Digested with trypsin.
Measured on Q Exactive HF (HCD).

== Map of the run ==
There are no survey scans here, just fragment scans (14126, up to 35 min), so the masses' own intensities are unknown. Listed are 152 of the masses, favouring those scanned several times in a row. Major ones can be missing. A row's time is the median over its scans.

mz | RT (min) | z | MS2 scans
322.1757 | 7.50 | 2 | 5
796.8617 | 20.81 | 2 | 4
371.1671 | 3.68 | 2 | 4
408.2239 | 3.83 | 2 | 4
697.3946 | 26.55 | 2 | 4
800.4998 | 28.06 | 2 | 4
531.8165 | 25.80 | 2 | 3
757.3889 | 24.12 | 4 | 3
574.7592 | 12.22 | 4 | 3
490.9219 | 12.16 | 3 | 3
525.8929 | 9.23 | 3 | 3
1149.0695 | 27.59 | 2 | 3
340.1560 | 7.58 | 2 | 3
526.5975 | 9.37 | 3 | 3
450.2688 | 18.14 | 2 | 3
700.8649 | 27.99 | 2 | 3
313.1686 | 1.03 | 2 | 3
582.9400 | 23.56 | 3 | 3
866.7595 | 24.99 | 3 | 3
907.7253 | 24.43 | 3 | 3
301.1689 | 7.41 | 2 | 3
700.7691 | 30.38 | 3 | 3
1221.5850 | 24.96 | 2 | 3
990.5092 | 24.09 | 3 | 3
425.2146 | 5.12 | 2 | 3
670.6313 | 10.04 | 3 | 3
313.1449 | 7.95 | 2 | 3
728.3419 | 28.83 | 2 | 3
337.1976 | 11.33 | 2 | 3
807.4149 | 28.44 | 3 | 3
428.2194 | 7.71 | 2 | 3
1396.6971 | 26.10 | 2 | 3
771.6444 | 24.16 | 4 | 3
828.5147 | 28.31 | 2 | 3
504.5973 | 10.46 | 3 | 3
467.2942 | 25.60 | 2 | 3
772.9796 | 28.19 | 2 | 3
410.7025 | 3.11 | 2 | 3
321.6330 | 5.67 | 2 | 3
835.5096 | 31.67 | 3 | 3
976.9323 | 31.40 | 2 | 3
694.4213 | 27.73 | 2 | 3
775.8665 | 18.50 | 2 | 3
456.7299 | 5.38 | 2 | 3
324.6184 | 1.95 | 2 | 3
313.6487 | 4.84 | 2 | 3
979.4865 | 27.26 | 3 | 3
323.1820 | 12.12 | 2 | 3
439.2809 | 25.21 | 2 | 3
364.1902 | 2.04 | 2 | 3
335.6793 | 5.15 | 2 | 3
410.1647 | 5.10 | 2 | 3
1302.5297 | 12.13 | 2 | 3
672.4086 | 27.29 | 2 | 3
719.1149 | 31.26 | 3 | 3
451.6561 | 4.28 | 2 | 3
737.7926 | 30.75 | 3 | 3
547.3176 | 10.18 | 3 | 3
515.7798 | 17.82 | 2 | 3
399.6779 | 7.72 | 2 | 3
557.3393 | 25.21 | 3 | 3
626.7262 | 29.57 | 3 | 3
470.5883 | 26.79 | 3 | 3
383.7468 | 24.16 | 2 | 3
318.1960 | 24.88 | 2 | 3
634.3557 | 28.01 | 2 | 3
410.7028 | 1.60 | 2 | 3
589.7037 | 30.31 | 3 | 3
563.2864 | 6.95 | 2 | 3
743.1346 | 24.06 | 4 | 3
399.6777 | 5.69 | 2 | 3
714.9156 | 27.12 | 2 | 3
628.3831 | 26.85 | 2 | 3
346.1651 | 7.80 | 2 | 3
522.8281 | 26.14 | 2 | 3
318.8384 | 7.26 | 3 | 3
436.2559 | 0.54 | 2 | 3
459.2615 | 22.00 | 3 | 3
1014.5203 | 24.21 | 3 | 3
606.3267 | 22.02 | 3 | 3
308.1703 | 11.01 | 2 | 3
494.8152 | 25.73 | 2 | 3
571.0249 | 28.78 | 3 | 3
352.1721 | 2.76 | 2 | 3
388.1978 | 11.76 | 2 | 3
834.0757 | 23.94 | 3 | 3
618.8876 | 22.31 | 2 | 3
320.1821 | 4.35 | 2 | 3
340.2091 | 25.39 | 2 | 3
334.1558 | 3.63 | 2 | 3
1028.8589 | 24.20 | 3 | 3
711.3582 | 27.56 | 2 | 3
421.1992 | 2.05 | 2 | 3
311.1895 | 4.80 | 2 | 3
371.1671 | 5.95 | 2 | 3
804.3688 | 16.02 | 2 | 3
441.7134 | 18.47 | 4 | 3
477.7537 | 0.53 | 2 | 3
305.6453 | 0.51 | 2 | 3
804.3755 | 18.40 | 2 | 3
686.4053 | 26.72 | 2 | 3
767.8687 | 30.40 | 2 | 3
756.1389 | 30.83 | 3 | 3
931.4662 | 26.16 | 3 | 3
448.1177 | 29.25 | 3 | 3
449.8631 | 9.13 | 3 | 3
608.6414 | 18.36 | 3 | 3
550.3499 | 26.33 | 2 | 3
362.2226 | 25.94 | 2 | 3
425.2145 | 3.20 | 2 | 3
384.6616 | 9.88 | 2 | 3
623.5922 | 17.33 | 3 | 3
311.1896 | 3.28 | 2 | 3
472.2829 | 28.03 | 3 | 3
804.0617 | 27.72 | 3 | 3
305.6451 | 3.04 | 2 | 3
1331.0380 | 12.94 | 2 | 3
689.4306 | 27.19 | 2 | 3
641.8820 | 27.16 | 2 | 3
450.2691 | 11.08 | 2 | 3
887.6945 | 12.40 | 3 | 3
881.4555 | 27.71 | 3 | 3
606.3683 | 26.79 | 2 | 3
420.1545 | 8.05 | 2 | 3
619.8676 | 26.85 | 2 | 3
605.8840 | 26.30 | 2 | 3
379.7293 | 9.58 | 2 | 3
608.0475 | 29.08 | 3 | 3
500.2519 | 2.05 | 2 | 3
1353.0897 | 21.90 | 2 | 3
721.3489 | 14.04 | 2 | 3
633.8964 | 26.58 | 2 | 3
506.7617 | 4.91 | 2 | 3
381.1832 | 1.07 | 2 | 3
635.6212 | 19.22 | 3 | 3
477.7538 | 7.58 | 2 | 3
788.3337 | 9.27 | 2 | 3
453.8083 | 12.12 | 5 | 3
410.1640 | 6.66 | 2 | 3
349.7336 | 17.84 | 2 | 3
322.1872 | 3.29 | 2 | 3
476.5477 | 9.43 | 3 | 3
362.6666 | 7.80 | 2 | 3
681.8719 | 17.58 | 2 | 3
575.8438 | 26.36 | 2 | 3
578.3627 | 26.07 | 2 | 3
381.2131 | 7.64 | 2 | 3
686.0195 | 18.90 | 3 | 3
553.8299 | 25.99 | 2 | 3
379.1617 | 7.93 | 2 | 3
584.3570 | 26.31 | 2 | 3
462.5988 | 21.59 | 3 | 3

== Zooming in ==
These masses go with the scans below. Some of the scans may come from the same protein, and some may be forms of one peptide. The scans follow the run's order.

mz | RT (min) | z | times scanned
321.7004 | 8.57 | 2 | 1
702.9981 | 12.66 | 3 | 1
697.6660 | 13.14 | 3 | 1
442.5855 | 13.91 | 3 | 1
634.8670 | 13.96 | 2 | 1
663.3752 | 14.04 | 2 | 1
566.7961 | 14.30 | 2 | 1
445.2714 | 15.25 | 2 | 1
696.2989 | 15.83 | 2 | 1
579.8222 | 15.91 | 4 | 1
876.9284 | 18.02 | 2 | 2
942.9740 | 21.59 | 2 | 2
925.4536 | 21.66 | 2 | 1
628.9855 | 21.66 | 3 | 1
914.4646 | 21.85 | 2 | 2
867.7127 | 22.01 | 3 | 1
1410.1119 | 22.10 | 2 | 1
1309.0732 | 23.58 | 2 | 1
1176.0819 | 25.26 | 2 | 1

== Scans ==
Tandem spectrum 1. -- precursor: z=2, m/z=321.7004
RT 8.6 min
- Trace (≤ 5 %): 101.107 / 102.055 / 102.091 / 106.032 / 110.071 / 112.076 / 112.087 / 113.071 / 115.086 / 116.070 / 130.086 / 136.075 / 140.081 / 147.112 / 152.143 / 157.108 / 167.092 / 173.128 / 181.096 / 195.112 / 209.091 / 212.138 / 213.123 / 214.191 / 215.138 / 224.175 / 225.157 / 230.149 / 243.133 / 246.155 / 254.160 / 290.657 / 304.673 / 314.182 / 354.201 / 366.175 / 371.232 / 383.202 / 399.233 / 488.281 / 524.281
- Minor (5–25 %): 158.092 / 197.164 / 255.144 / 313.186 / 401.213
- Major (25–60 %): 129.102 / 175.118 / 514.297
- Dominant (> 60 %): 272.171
Top hit: unassigned

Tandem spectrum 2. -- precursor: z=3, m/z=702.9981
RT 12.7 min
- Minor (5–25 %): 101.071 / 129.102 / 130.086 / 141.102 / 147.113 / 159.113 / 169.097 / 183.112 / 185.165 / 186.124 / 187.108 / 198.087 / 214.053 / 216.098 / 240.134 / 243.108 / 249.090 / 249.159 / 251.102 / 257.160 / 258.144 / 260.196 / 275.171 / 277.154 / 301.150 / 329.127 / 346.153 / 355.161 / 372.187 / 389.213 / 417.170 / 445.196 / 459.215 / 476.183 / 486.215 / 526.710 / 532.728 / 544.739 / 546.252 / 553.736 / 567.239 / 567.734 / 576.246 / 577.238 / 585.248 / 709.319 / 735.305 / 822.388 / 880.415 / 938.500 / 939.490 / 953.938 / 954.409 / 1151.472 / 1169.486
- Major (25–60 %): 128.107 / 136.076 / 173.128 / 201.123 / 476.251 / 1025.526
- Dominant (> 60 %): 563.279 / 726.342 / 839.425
Top hit: VTM(ox)SC(cam)K(cam)SSQSVLYSSNQK
Estimated probability: 70%
Next best: none
Peak annotations: 101.07: imm Q, 129.10: y1-H2O, 130.09: y1-NH3, 136.08: imm Y, 147.11: y1, 159.11: int SV-CO, 169.10: int SV-H2O, 173.13: a2, 183.11: b2-H2O, 187.11: int SV, 198.09: int SQ-H2O, 201.12: b2, 216.10: int SQ, 243.11: int NQ, 249.09: int TM(ox), 249.16: int LY-CO, 251.10: int YS, 257.16: y2-H2O, 258.14: y2-NH3, 275.17: y2, 277.15: int LY, 346.15: int C(cam)K(cam), 355.16: y6-NH3++, 372.19: y3-NH3, 389.21: y3, 417.17: int SSNQ, 459.22: y4-NH3, 476.25: y4, 532.73: b9-H2O++, 546.25: y5-NH3, 563.28: y5, 576.25: b10-H2O++, 585.25: b10++, 709.32: y6-NH3, 726.34: y6, 822.39: y7-NH3, 839.43: y7, 880.42: y15++, 938.50: y8, 953.94: y16++, 954.41: b8, 1025.53: y9, 1151.47: b10-H2O, 1169.49: b10

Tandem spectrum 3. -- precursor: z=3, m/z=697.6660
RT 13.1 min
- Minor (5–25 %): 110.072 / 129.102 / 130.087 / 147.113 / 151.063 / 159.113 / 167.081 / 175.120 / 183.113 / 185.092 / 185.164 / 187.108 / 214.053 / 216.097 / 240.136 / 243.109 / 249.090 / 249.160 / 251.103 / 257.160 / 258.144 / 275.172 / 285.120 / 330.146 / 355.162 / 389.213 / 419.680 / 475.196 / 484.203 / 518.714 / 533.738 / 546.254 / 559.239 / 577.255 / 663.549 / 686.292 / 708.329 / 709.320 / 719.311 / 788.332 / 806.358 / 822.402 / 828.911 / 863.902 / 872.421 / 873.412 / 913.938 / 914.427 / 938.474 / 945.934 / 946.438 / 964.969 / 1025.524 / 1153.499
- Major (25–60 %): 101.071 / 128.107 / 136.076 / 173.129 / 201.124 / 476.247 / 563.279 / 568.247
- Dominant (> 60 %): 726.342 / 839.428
Top hit: VTMSC(cam)K(cam)SSQSVLYSSNQK
Estimated probability: 55%
Next best: VTM(cam)SC(cam)KSSQSVLYSSNQK, 15%
Peak annotations for the leading candidate: 101.07: imm Q, 129.10: y1-H2O, 130.09: y1-NH3, 136.08: imm Y, 147.11: y1, 159.11: int SV-CO, 173.13: a2, 183.11: b2-H2O, 187.11: int SV, 201.12: b2, 216.10: int SQ, 243.11: int NQ, 251.10: int YS, 257.16: y2-H2O, 258.14: y2-NH3, 275.17: y2, 355.16: y6-NH3++, 389.21: y3, 476.25: y4, 533.74: b9++, 546.25: y5-NH3, 563.28: y5, 568.25: b10-H2O++, 577.26: b10++, 708.33: y6-H2O, 709.32: y6-NH3, 726.34: y6, 822.40: y7-NH3, 839.43: y7, 945.93: y16++, 946.44: y16++ isotope, 1025.52: y9, 1153.50: b10

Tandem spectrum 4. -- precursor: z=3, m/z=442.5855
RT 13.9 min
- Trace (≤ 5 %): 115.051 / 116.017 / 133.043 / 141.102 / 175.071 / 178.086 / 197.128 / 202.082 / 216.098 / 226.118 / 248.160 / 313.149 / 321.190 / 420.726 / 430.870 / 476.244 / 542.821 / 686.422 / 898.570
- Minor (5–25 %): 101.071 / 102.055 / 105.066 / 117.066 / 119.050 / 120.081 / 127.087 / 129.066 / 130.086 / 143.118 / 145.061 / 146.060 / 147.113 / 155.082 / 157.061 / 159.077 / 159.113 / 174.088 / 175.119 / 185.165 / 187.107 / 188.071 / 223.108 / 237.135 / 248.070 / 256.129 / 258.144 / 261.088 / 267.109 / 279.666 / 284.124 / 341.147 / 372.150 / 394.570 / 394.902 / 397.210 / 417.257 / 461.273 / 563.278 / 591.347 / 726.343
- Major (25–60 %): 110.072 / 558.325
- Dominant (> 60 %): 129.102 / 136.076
Top hit: SGPE(cam)LVKPGASVK
Estimated probability: 80%
Next best: (cam)-SGPELVKPGASVK, 5%
Peak annotations for the leading candidate: 117.07: a2, 129.10: y1-H2O, 130.09: y1-NH3, 145.06: b2, 147.11: y1, 279.67: y6++, 394.57: y11+++, 461.27: y5, 542.82: y10++, 558.33: y6, 591.35: y11++, 686.42: y7, 898.57: y9

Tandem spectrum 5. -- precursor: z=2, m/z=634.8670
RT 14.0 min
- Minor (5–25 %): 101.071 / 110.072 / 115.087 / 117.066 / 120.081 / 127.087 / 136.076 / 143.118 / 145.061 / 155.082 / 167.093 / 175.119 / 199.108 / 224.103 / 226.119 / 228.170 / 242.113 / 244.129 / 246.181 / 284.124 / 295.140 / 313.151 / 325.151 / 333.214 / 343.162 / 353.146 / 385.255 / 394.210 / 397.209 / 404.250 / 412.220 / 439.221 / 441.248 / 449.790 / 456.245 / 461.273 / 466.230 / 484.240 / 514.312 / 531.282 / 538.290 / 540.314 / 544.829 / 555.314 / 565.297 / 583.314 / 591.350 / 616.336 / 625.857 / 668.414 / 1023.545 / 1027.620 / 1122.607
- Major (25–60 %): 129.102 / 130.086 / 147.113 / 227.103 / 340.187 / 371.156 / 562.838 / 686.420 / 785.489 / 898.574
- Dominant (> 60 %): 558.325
Top hit: SGPELVKPGASVK
Estimated probability: 99%
Next best: none
Peak annotations: 117.07: a2, 127.09: int GP-CO, 129.10: y1-H2O, 130.09: y1-NH3, 145.06: b2, 147.11: y1, 155.08: int GP, 199.11: int PE-CO, 224.10: b3-H2O, 226.12: int PGA, 227.10: int PE, 228.17: y2-H2O, 242.11: b3, 246.18: y2, 284.12: int GPE, 313.15: int PGAS, 333.21: y3, 340.19: int PEL, 343.16: a4, 353.15: b4-H2O, 371.16: b4, 397.21: int GPEL, 404.25: y4, 412.22: int PGASV, 449.79: y9++, 456.25: a5, 461.27: y5, 466.23: b5-H2O, 484.24: b5, 514.31: y10++, 540.31: y6-H2O, 555.31: a6, 558.33: y6, 562.84: y11++, 565.30: b6-H2O, 583.31: b6, 591.35: y12++, 625.86: precursor-H2O++, 668.41: y7-H2O, 686.42: y7, 785.49: y8, 898.57: y9, 1023.55: b11, 1027.62: y10, 1122.61: b12

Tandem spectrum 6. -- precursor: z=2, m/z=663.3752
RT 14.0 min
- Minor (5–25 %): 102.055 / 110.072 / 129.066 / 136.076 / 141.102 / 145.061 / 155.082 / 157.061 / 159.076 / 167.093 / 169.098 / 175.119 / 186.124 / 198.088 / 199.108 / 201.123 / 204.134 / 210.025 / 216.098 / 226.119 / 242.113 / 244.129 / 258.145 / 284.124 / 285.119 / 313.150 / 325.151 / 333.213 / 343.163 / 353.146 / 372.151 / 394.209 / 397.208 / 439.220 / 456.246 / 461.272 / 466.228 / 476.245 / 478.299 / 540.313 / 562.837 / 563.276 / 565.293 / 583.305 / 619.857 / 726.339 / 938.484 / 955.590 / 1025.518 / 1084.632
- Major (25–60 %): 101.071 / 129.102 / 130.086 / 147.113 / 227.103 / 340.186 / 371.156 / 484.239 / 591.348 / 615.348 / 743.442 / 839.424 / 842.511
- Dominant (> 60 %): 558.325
Compared with scan 5, the neutral mass is about 57.02 Da heavier. Shared peaks include scan 5's b3, b4, b5, b6, y1, y3, y5 and y6. Moved by the same mass, divided by the ion's charge: that scan's y7 to 743.44, y8 to 842.51, y9 to 955.59, y9++ to 478.30, y10 to 1084.63.
Top hit: SGPELVK(cam)PGASVK
Estimated probability: 75%
Next best: none
Peak annotations: 101.07: int GA-CO, 102.06: imm E, 129.07: int GA, 129.10: y1-H2O, 130.09: y1-NH3, 145.06: b2, 147.11: y1, 155.08: int GP, 159.08: int AS, 198.09: int GAS-H2O, 199.11: int PE-CO, 216.10: int GAS, 226.12: int PGA, 227.10: int PE, 242.11: b3, 258.15: int ASV, 284.12: int GPE, 313.15: int PGAS, 333.21: y3, 340.19: int PEL, 343.16: a4, 353.15: b4-H2O, 371.16: b4, 397.21: int GPEL, 456.25: a5, 461.27: y5, 466.23: b5-H2O, 478.30: y9++, 484.24: b5, 540.31: y6-H2O, 558.33: y6, 565.29: b6-H2O, 583.31: b6, 591.35: y11++, 619.86: y12++, 743.44: y7, 842.51: y8, 955.59: y9, 1084.63: y10

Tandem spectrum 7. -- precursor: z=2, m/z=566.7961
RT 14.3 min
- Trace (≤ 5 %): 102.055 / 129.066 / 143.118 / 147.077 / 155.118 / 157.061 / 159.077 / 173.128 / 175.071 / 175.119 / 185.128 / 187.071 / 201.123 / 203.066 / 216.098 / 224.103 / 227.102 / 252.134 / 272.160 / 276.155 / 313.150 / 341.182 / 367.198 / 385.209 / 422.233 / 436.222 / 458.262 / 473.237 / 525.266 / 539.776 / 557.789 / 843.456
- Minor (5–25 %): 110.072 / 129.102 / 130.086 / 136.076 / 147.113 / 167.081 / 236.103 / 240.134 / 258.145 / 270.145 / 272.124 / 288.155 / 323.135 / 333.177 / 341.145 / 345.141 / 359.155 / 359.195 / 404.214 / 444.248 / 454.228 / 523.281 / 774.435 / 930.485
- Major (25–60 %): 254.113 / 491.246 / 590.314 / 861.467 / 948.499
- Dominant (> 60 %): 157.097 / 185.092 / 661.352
Top hit: SPSSLAVSAGEK
Estimated probability: 99%
Next best: none
Peak annotations: 102.06: imm E, 129.07: int AG, 129.10: y1-H2O, 130.09: y1-NH3, 147.08: int SS-CO, 147.11: y1, 157.06: int SS-H2O, 157.10: a2, 159.08: int SA, 167.08: b2-H2O, 173.13: int SL-CO, 175.07: int SS, 185.09: b2, 185.13: int LA, 187.07: int GE, 201.12: int SL, 216.10: int SAG, 254.11: b3-H2O, 258.15: y2-H2O, 270.15: int SSL-H2O, 272.12: b3, 272.16: int SLA, 276.16: y2, 288.16: int SSL, 333.18: y3, 341.15: b4-H2O, 345.14: int SAGE, 359.16: b4, 359.20: int SSLA, 385.21: int PSSL, 404.21: y4, 422.23: y9-H2O++, 454.23: b5-H2O, 473.24: y5-H2O, 491.25: y5, 523.28: y11++, 525.27: b6-H2O, 557.79: precursor-H2O++, 590.31: y6, 661.35: y7, 774.44: y8, 843.46: y9-H2O, 861.47: y9, 930.49: y10-H2O, 948.50: y10

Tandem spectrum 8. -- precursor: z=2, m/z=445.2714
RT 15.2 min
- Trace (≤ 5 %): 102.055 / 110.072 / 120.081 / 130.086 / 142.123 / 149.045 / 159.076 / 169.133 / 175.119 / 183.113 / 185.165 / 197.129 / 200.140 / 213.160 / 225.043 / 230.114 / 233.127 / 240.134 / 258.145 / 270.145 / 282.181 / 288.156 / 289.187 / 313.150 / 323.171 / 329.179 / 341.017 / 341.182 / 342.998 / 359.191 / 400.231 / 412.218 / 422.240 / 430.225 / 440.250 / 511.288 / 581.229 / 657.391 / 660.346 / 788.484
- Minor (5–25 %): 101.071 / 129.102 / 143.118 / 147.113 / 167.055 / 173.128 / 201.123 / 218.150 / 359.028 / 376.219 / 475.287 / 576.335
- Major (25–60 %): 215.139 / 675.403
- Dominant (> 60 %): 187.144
Top hit: TLISNTLK
Estimated probability: 90%
Next best: none
Peak annotations: 129.10: y1-H2O, 130.09: y1-NH3, 147.11: y1, 173.13: int IS-CO, 183.11: int IS-H2O, 187.14: a2, 197.13: b2-H2O, 201.12: int IS, 215.14: b2, 329.18: int NTL, 475.29: y4, 511.29: b5-H2O, 657.39: y6-H2O, 675.40: y6, 788.48: y7

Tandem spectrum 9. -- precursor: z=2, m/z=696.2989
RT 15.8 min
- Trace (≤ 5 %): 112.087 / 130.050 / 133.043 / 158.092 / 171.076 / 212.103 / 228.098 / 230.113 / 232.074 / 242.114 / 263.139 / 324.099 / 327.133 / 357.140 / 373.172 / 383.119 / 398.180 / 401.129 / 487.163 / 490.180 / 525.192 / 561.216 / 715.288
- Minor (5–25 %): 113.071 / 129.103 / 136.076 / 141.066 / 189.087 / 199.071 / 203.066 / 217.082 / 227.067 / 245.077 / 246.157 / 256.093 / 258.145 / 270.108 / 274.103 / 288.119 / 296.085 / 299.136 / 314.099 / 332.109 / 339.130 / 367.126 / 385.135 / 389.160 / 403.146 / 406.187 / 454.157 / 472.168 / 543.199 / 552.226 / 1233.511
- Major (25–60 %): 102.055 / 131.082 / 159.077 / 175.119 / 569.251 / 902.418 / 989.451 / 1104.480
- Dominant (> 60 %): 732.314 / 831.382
Top hit: ASEDSAVYYC(cam)AR
Estimated probability: 99%
Next best: none
Peak annotations: 102.06: imm E, 112.09: imm R-NH3, 131.08: a2, 133.04: imm C(cam), 136.08: imm Y, 141.07: b2-H2O, 158.09: y1-NH3, 159.08: b2, 175.12: y1, 189.09: int SE-CO, 199.07: int SE-H2O, 203.07: int DS, 217.08: int SE, 227.07: int ED-H2O, 232.07: int C(cam)A, 245.08: int ED, 246.16: y2, 256.09: int DSA-H2O, 258.15: int SAV, 263.14: int VY, 270.11: b3-H2O, 274.10: int DSA, 288.12: b3, 314.10: int SED-H2O, 324.10: int YC(cam), 327.13: int YY, 332.11: int SED, 373.17: int DSAV, 385.14: b4-H2O, 389.16: y3-NH3, 403.15: b4, 406.19: y3, 472.17: b5-H2O, 487.16: int YYC(cam), 490.18: b5, 552.23: y4-NH3, 561.22: b6, 569.25: y4, 715.29: y5-NH3, 732.31: y5, 831.38: y6, 902.42: y7, 989.45: y8, 1104.48: y9, 1233.51: y10

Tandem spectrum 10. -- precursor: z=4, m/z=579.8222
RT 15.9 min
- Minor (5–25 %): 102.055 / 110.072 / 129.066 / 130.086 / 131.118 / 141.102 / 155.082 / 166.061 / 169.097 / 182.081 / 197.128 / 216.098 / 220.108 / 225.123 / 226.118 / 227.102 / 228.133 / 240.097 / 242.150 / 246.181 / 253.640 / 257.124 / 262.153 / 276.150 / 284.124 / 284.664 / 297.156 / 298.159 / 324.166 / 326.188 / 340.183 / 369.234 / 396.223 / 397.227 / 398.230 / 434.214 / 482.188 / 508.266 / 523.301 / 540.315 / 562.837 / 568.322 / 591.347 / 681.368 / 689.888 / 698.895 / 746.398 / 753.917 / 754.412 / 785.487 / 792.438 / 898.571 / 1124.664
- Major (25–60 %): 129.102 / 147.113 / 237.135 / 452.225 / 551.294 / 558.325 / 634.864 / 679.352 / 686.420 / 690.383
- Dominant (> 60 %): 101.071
Against scan 5, this peptide measures about 1047.54 Da heavier. Recurring here: that scan's y1, y2, y6, y7, y8, y9, y11++ and y12++.
Top hit: VHSQVQLQQSGPELVKPGASVK
Estimated probability: 99%
Next best: none
Peak annotations: 101.07: imm Q, 102.06: imm E, 110.07: imm H, 129.07: int GA, 129.10: y1-H2O, 130.09: y1-NH3, 147.11: y1, 155.08: int GP, 216.10: int SQ, 226.12: int PGA, 227.10: int PE, 228.13: int QV, 237.14: b2, 242.15: int QL, 246.18: y2, 257.12: int QQ, 276.15: b5++, 284.12: int GPE, 324.17: b3, 340.18: b6++, 434.21: b4-H2O, 452.23: b4, 523.30: a5, 540.32: y6-H2O, 551.29: b5, 558.33: y6, 562.84: y11++, 591.35: y12++, 634.86: y13++, 679.35: b6, 686.42: y7, 689.89: y14-H2O++, 690.38: y14-NH3++, 698.90: y14++, 753.92: y15-H2O++, 754.41: y15-NH3++, 785.49: y8, 792.44: b7, 898.57: y9, 1124.66: y11

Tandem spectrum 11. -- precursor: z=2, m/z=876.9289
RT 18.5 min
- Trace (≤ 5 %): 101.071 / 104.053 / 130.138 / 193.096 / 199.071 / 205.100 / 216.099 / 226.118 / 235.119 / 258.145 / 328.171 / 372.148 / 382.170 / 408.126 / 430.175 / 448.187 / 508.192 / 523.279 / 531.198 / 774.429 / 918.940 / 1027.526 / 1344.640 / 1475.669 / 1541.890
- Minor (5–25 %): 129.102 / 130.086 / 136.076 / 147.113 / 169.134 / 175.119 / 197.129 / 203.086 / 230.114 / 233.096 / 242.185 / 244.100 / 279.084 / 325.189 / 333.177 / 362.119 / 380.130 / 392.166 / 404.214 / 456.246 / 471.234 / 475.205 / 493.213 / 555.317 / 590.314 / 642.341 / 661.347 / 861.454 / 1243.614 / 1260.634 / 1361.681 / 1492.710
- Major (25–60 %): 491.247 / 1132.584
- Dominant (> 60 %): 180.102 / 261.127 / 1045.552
Relative to scan 7, the neutral mass is about 620.27 Da heavier. Recurring here: that scan's y1, y3, y4, y5, y6, y7, y8 and y11++.
Top hit: IM(ox)MTQSPSSLAVSAGEK
Estimated probability: 99%
Next best: none
Peak annotations: 101.07: imm Q, 104.05: imm M, 129.10: y1-H2O, 130.09: y1-NH3, 147.11: y1, 197.13: b2-CH4SO, 205.10: int MT-CO, 216.10: int QS, 230.11: int TQ, 233.10: int MT, 258.15: y2-H2O, 261.13: b2, 279.08: int M(ox)M, 328.17: b3-CH4SO, 333.18: y3, 362.12: int M(ox)MT-H2O, 380.13: int M(ox)MT, 392.17: b3, 404.21: y4, 448.19: int MTQS, 456.25: int PSSLA, 475.21: b4-H2O, 491.25: y5, 493.21: b4, 508.19: int M(ox)MTQ, 523.28: y11++, 555.32: int PSSLAV, 590.31: y6, 661.35: y7, 774.43: y8, 1045.55: y11, 1132.58: y12, 1243.61: y13-NH3, 1260.63: y13, 1361.68: y14

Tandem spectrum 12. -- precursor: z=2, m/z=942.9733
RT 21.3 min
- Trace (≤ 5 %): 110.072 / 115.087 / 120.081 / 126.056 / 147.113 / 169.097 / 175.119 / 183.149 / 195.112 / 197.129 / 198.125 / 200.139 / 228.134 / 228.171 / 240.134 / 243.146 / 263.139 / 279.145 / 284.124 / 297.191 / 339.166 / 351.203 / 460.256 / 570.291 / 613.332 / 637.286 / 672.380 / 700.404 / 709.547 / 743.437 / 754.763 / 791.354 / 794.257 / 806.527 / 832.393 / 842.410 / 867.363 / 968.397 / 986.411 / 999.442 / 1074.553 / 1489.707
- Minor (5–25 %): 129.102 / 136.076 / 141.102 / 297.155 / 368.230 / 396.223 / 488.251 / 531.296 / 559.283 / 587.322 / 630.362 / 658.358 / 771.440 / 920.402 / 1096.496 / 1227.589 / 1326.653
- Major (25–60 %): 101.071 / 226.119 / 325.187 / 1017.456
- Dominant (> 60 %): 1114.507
Top hit: APQVYVLPPPE(cam)EEMTK
Estimated probability: 60%
Next best: none
Peak annotations: 101.07: imm Q, 129.10: y1-H2O, 136.08: imm Y, 141.10: a2, 147.11: y1, 169.10: b2, 195.11: int PP, 198.13: int PQ-CO, 200.14: int QV-CO, 226.12: int PQ, 228.13: int QV, 263.14: int VY, 279.15: b3-H2O, 284.12: int PE(cam), 297.16: b3, 325.19: int PQV, 368.23: a4, 396.22: b4, 488.25: int PQVY, 559.28: b5, 587.32: int PQVYV, 630.36: a6, 637.29: y5, 658.36: b6, 700.40: int PQVYVL, 771.44: b7, 920.40: y7, 999.44: y8-H2O, 1017.46: y8, 1096.50: y9-H2O, 1114.51: y9, 1227.59: y10, 1326.65: y11, 1489.71: y12

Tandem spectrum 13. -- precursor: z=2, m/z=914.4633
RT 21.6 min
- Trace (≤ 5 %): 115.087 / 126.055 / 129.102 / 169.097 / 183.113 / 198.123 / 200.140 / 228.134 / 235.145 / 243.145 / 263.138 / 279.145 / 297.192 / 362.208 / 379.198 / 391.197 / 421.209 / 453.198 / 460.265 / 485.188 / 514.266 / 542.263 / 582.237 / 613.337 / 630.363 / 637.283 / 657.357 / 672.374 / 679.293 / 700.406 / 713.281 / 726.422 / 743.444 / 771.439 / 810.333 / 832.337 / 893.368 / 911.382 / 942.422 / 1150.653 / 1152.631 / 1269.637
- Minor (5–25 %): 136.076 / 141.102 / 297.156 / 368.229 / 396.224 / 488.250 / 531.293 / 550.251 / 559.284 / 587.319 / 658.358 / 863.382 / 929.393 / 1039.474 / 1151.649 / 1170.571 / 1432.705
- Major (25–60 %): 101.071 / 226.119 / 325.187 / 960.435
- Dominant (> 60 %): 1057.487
Top hit: APQVYVLPPPEEEMTK
Estimated probability: 99%
Next best: none
Peak annotations: 101.07: imm Q, 129.10: y1-H2O, 136.08: imm Y, 141.10: a2, 169.10: b2, 198.12: int PQ-CO, 200.14: int QV-CO, 226.12: int PQ, 228.13: int QV, 235.15: int VY-CO, 263.14: int VY, 279.15: b3-H2O, 297.16: b3, 325.19: int PQV, 362.21: int VYV, 368.23: a4, 379.20: y3, 391.20: int QVY, 396.22: b4, 421.21: int PPPE, 453.20: int PPEE, 485.19: int PEEE, 488.25: int PQVY, 531.29: a5, 542.26: b5-NH3, 550.25: int PPPEE, 559.28: b5, 582.24: int PPEEE, 587.32: int PQVYV, 630.36: a6, 637.28: y5, 658.36: b6, 679.29: int PPPEEE, 700.41: int PQVYVL, 713.28: int PPEEEM, 743.44: a7, 771.44: b7, 863.38: y7, 942.42: y8-H2O, 960.44: y8, 1039.47: y9-H2O, 1057.49: y9, 1170.57: y10, 1269.64: y11, 1432.71: y12

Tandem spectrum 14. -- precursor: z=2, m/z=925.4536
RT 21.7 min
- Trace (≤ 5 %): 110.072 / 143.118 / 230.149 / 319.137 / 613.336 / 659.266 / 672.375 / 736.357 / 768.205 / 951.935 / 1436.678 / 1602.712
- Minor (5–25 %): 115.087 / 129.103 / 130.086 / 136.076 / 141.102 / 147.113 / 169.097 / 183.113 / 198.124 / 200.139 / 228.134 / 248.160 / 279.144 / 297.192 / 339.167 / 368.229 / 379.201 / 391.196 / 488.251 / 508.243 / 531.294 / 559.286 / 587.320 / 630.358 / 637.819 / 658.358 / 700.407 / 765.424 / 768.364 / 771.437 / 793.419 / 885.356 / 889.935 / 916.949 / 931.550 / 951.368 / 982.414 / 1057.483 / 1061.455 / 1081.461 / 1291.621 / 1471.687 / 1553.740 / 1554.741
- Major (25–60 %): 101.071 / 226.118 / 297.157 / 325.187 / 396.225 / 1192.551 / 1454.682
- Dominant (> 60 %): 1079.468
Compared with scan 13, the neutral mass is about 21.98 Da heavier. Shared peaks include that scan's b2, b3, b4, b5, b6, b7 and y3. Moved by the same mass: that scan's y5 to 659.27, y7 to 885.36, y8 to 982.41, y9 to 1079.47, y10 to 1192.55.
Top hit: APQVYVLPPPEEEMTK plus a sodium ion in place of a proton (+21.982 Da), site not determined
Estimated probability: 90%
Next best: none
Peak annotations: 101.07: imm Q, 129.10: y1-H2O, 130.09: y1-NH3, 136.08: imm Y, 141.10: a2, 147.11: y1, 169.10: b2, 198.12: int PQ-CO, 200.14: int QV-CO, 226.12: int PQ, 228.13: int QV, 230.15: y2-H2O, 248.16: y2, 279.14: b3-H2O, 297.16: b3, 325.19: int PQV, 368.23: a4, 379.20: y3, 391.20: int QVY, 396.23: b4, 488.25: int PQVY, 508.24: y4, 531.29: a5, 559.29: b5, 587.32: int PQVYV, 630.36: a6, 658.36: b6, 659.27: y5, 771.44: b7, 885.36: y7, 889.94: y15++, 982.41: y8, 1061.46: y9-H2O, 1079.47: y9, 1192.55: y10, 1291.62: y11, 1436.68: y12-H2O, 1454.68: y12, 1553.74: y13, 1554.74: y13 isotope

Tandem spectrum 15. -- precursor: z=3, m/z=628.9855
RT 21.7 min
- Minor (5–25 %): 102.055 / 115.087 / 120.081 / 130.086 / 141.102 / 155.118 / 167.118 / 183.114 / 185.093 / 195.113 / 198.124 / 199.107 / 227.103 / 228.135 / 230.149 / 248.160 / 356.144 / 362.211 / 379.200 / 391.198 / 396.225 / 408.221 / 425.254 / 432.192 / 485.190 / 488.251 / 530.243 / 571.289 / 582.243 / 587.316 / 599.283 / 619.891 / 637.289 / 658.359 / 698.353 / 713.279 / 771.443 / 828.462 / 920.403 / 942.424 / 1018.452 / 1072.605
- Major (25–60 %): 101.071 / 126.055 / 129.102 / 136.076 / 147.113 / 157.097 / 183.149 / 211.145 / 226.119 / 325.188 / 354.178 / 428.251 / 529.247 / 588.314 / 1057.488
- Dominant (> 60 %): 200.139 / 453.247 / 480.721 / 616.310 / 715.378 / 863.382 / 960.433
Against scan 13, this peptide measures about 57.02 Da heavier. Recurring here: that scan's y3, y5, y7, y8 and y9. Moved by the same mass: that scan's b2 to 226.12, b3 to 354.18, b4 to 453.25, b5 to 616.31, b6 to 715.38.
Top hit: (cam)-APQVYVLPPPEEEMTK
Estimated probability: 60%
Next best: none
Peak annotations: 101.07: a1, 102.06: imm E, 129.10: y1-H2O, 130.09: y1-NH3, 136.08: imm Y, 147.11: y1, 167.12: int PP-CO, 183.15: int LP-CO, 195.11: int PP, 198.12: a2, 199.11: int PE-CO, 200.14: int QV-CO, 211.15: int LP, 226.12: b2, 227.10: int PE, 228.14: int QV, 230.15: y2-H2O, 248.16: y2, 325.19: int PQV, 354.18: b3, 356.14: int PEE, 379.20: y3, 391.20: int QVY, 425.25: a4, 432.19: y7++, 453.25: b4, 480.72: y8++, 485.19: int PEEE, 488.25: int PQVY, 529.25: y9++, 582.24: int PPEEE, 587.32: int PQVYV, 588.31: a5, 599.28: b5-NH3, 616.31: b5, 637.29: y5, 698.35: b6-NH3, 713.28: int PPEEEM, 715.38: b6, 828.46: b7, 863.38: y7, 942.42: y8-H2O, 960.43: y8, 1057.49: y9

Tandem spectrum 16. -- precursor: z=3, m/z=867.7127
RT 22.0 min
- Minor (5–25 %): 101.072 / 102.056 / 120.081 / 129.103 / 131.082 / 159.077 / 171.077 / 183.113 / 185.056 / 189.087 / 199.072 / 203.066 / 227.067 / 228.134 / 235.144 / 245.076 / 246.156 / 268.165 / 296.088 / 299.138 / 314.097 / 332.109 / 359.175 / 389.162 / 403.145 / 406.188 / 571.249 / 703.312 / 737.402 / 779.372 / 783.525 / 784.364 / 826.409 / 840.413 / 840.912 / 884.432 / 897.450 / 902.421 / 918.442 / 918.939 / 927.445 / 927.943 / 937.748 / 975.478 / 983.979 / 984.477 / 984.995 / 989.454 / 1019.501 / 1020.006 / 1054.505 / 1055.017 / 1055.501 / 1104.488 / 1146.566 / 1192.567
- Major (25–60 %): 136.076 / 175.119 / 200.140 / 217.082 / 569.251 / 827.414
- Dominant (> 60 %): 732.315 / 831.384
Top hit: SSSTASMQLSSLTSEDSAVYYC(cam)AR
Estimated probability: 90%
Next best: none
Peak annotations: 101.07: imm Q, 102.06: imm E, 136.08: imm Y, 175.12: y1, 246.16: y2, 314.10: int SED-H2O, 332.11: int SED, 389.16: y3-NH3, 403.15: int EDSA, 406.19: y3, 569.25: y4, 732.32: y5, 831.38: y6, 902.42: y7, 989.45: y8, 1104.49: y9

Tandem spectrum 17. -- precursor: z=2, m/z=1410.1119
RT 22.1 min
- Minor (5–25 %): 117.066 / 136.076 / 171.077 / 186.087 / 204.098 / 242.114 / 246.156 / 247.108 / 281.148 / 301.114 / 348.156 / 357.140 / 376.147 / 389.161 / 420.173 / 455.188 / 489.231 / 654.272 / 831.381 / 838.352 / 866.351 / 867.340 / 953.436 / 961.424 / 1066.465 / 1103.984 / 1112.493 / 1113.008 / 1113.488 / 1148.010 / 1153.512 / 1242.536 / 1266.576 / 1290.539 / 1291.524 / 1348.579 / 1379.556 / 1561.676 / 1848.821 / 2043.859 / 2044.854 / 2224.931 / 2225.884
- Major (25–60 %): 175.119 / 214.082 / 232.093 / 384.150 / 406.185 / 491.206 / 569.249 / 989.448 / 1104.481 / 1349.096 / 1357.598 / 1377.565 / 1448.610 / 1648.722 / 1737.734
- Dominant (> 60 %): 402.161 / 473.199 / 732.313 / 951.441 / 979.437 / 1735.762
Top hit: KSSSATYM(ox)QLSTPTSEDSAVYYC(cam)AR
Estimated probability: 90%
Next best: none
Peak annotations: 136.08: imm Y, 175.12: y1, 246.16: y2, 389.16: y3-NH3, 406.19: y3, 569.25: y4, 732.31: y5, 831.38: y6, 989.45: y8, 1104.48: y9

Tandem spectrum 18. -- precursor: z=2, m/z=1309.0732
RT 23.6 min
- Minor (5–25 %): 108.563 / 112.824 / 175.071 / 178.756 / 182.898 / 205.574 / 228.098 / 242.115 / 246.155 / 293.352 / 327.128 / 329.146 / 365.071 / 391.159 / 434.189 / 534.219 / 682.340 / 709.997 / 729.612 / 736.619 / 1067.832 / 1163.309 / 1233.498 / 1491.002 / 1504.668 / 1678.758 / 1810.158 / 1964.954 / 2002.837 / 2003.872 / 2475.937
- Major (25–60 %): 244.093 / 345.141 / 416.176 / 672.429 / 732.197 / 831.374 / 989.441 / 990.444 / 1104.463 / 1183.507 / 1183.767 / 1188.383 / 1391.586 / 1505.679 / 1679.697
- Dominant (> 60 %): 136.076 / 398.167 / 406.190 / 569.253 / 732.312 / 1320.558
Compared with scan 16, the neutral mass is about 16.02 Da heavier. Recurring here: scan 16's y2, y3, y4, y5, y6 and y8.
Top hit: SSSTASM(ox)QLSSLTSEDSAVYYC(cam)AR
Estimated probability: 90%
Next best: none
Peak annotations: 136.08: imm Y, 175.07: b2, 244.09: b3-H2O, 246.16: y2, 345.14: b4-H2O, 406.19: y3, 416.18: b5-H2O, 434.19: b5, 569.25: y4, 732.31: y5, 831.37: y6, 989.44: y8, 990.44: y8 isotope, 1104.46: y9, 1233.50: y10, 1320.56: y11

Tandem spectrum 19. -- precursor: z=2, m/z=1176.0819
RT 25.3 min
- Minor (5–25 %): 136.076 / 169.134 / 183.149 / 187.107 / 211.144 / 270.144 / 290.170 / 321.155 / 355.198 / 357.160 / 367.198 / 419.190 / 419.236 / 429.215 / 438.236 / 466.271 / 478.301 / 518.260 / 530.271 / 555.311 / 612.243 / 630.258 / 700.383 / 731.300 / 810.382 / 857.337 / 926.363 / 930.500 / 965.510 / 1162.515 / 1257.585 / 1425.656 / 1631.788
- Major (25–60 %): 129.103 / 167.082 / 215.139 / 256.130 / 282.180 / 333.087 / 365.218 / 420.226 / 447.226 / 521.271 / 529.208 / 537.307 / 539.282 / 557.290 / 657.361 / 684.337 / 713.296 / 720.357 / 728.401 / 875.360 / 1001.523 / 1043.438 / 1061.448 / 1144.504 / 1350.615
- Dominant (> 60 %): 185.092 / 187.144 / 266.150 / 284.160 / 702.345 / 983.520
Top hit: TTAPSVYPLAPVC(cam)GDTTGSSVTLG
Estimated probability: 60%
Next best: none
Peak annotations: 136.08: imm Y, 185.09: b2-H2O, 256.13: b3-H2O, 266.15: int PSV-H2O, 270.14: int TAP, 282.18: int PLA, 284.16: int PSV, 290.17: y3, 333.09: int C(cam)GD, 355.20: int APSV, 357.16: int PVC(cam), 478.30: int PLAPV, 529.21: int PVC(cam)GD, 539.28: b6-H2O, 557.29: b6, 657.36: int PSVYPL, 702.35: b7-H2O, 720.36: b7, 983.52: b10-H2O, 1001.52: b10, 1350.62: y14, 1631.79: y17

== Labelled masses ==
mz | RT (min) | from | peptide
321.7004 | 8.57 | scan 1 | unassigned
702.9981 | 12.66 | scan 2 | VTM(ox)SC(cam)K(cam)SSQSVLYSSNQK (uncertain)
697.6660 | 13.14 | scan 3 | VTMSC(cam)K(cam)SSQSVLYSSNQK (uncertain)
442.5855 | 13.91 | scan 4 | SGPE(cam)LVKPGASVK (site uncertain)
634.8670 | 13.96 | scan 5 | SGPELVKPGASVK
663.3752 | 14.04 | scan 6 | SGPELVK(cam)PGASVK (uncertain)
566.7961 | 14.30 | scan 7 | SPSSLAVSAGEK
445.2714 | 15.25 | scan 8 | TLISNTLK
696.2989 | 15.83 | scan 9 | ASEDSAVYYC(cam)AR
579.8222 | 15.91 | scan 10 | VHSQVQLQQSGPELVKPGASVK
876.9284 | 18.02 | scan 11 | IM(ox)MTQSPSSLAVSAGEK
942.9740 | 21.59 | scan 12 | APQVYVLPPPE(cam)EEMTK (uncertain)
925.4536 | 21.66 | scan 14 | APQVYVLPPPEEEMTK, carrying a sodium ion in place of a proton (+21.982 Da) at an undetermined site
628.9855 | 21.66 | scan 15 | (cam)-APQVYVLPPPEEEMTK (uncertain)
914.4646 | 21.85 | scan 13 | APQVYVLPPPEEEMTK
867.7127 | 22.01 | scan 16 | SSSTASMQLSSLTSEDSAVYYC(cam)AR
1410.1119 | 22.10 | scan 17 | KSSSATYM(ox)QLSTPTSEDSAVYYC(cam)AR
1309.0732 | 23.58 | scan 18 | SSSTASM(ox)QLSSLTSEDSAVYYC(cam)AR
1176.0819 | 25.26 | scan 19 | TTAPSVYPLAPVC(cam)GDTTGSSVTLG (uncertain)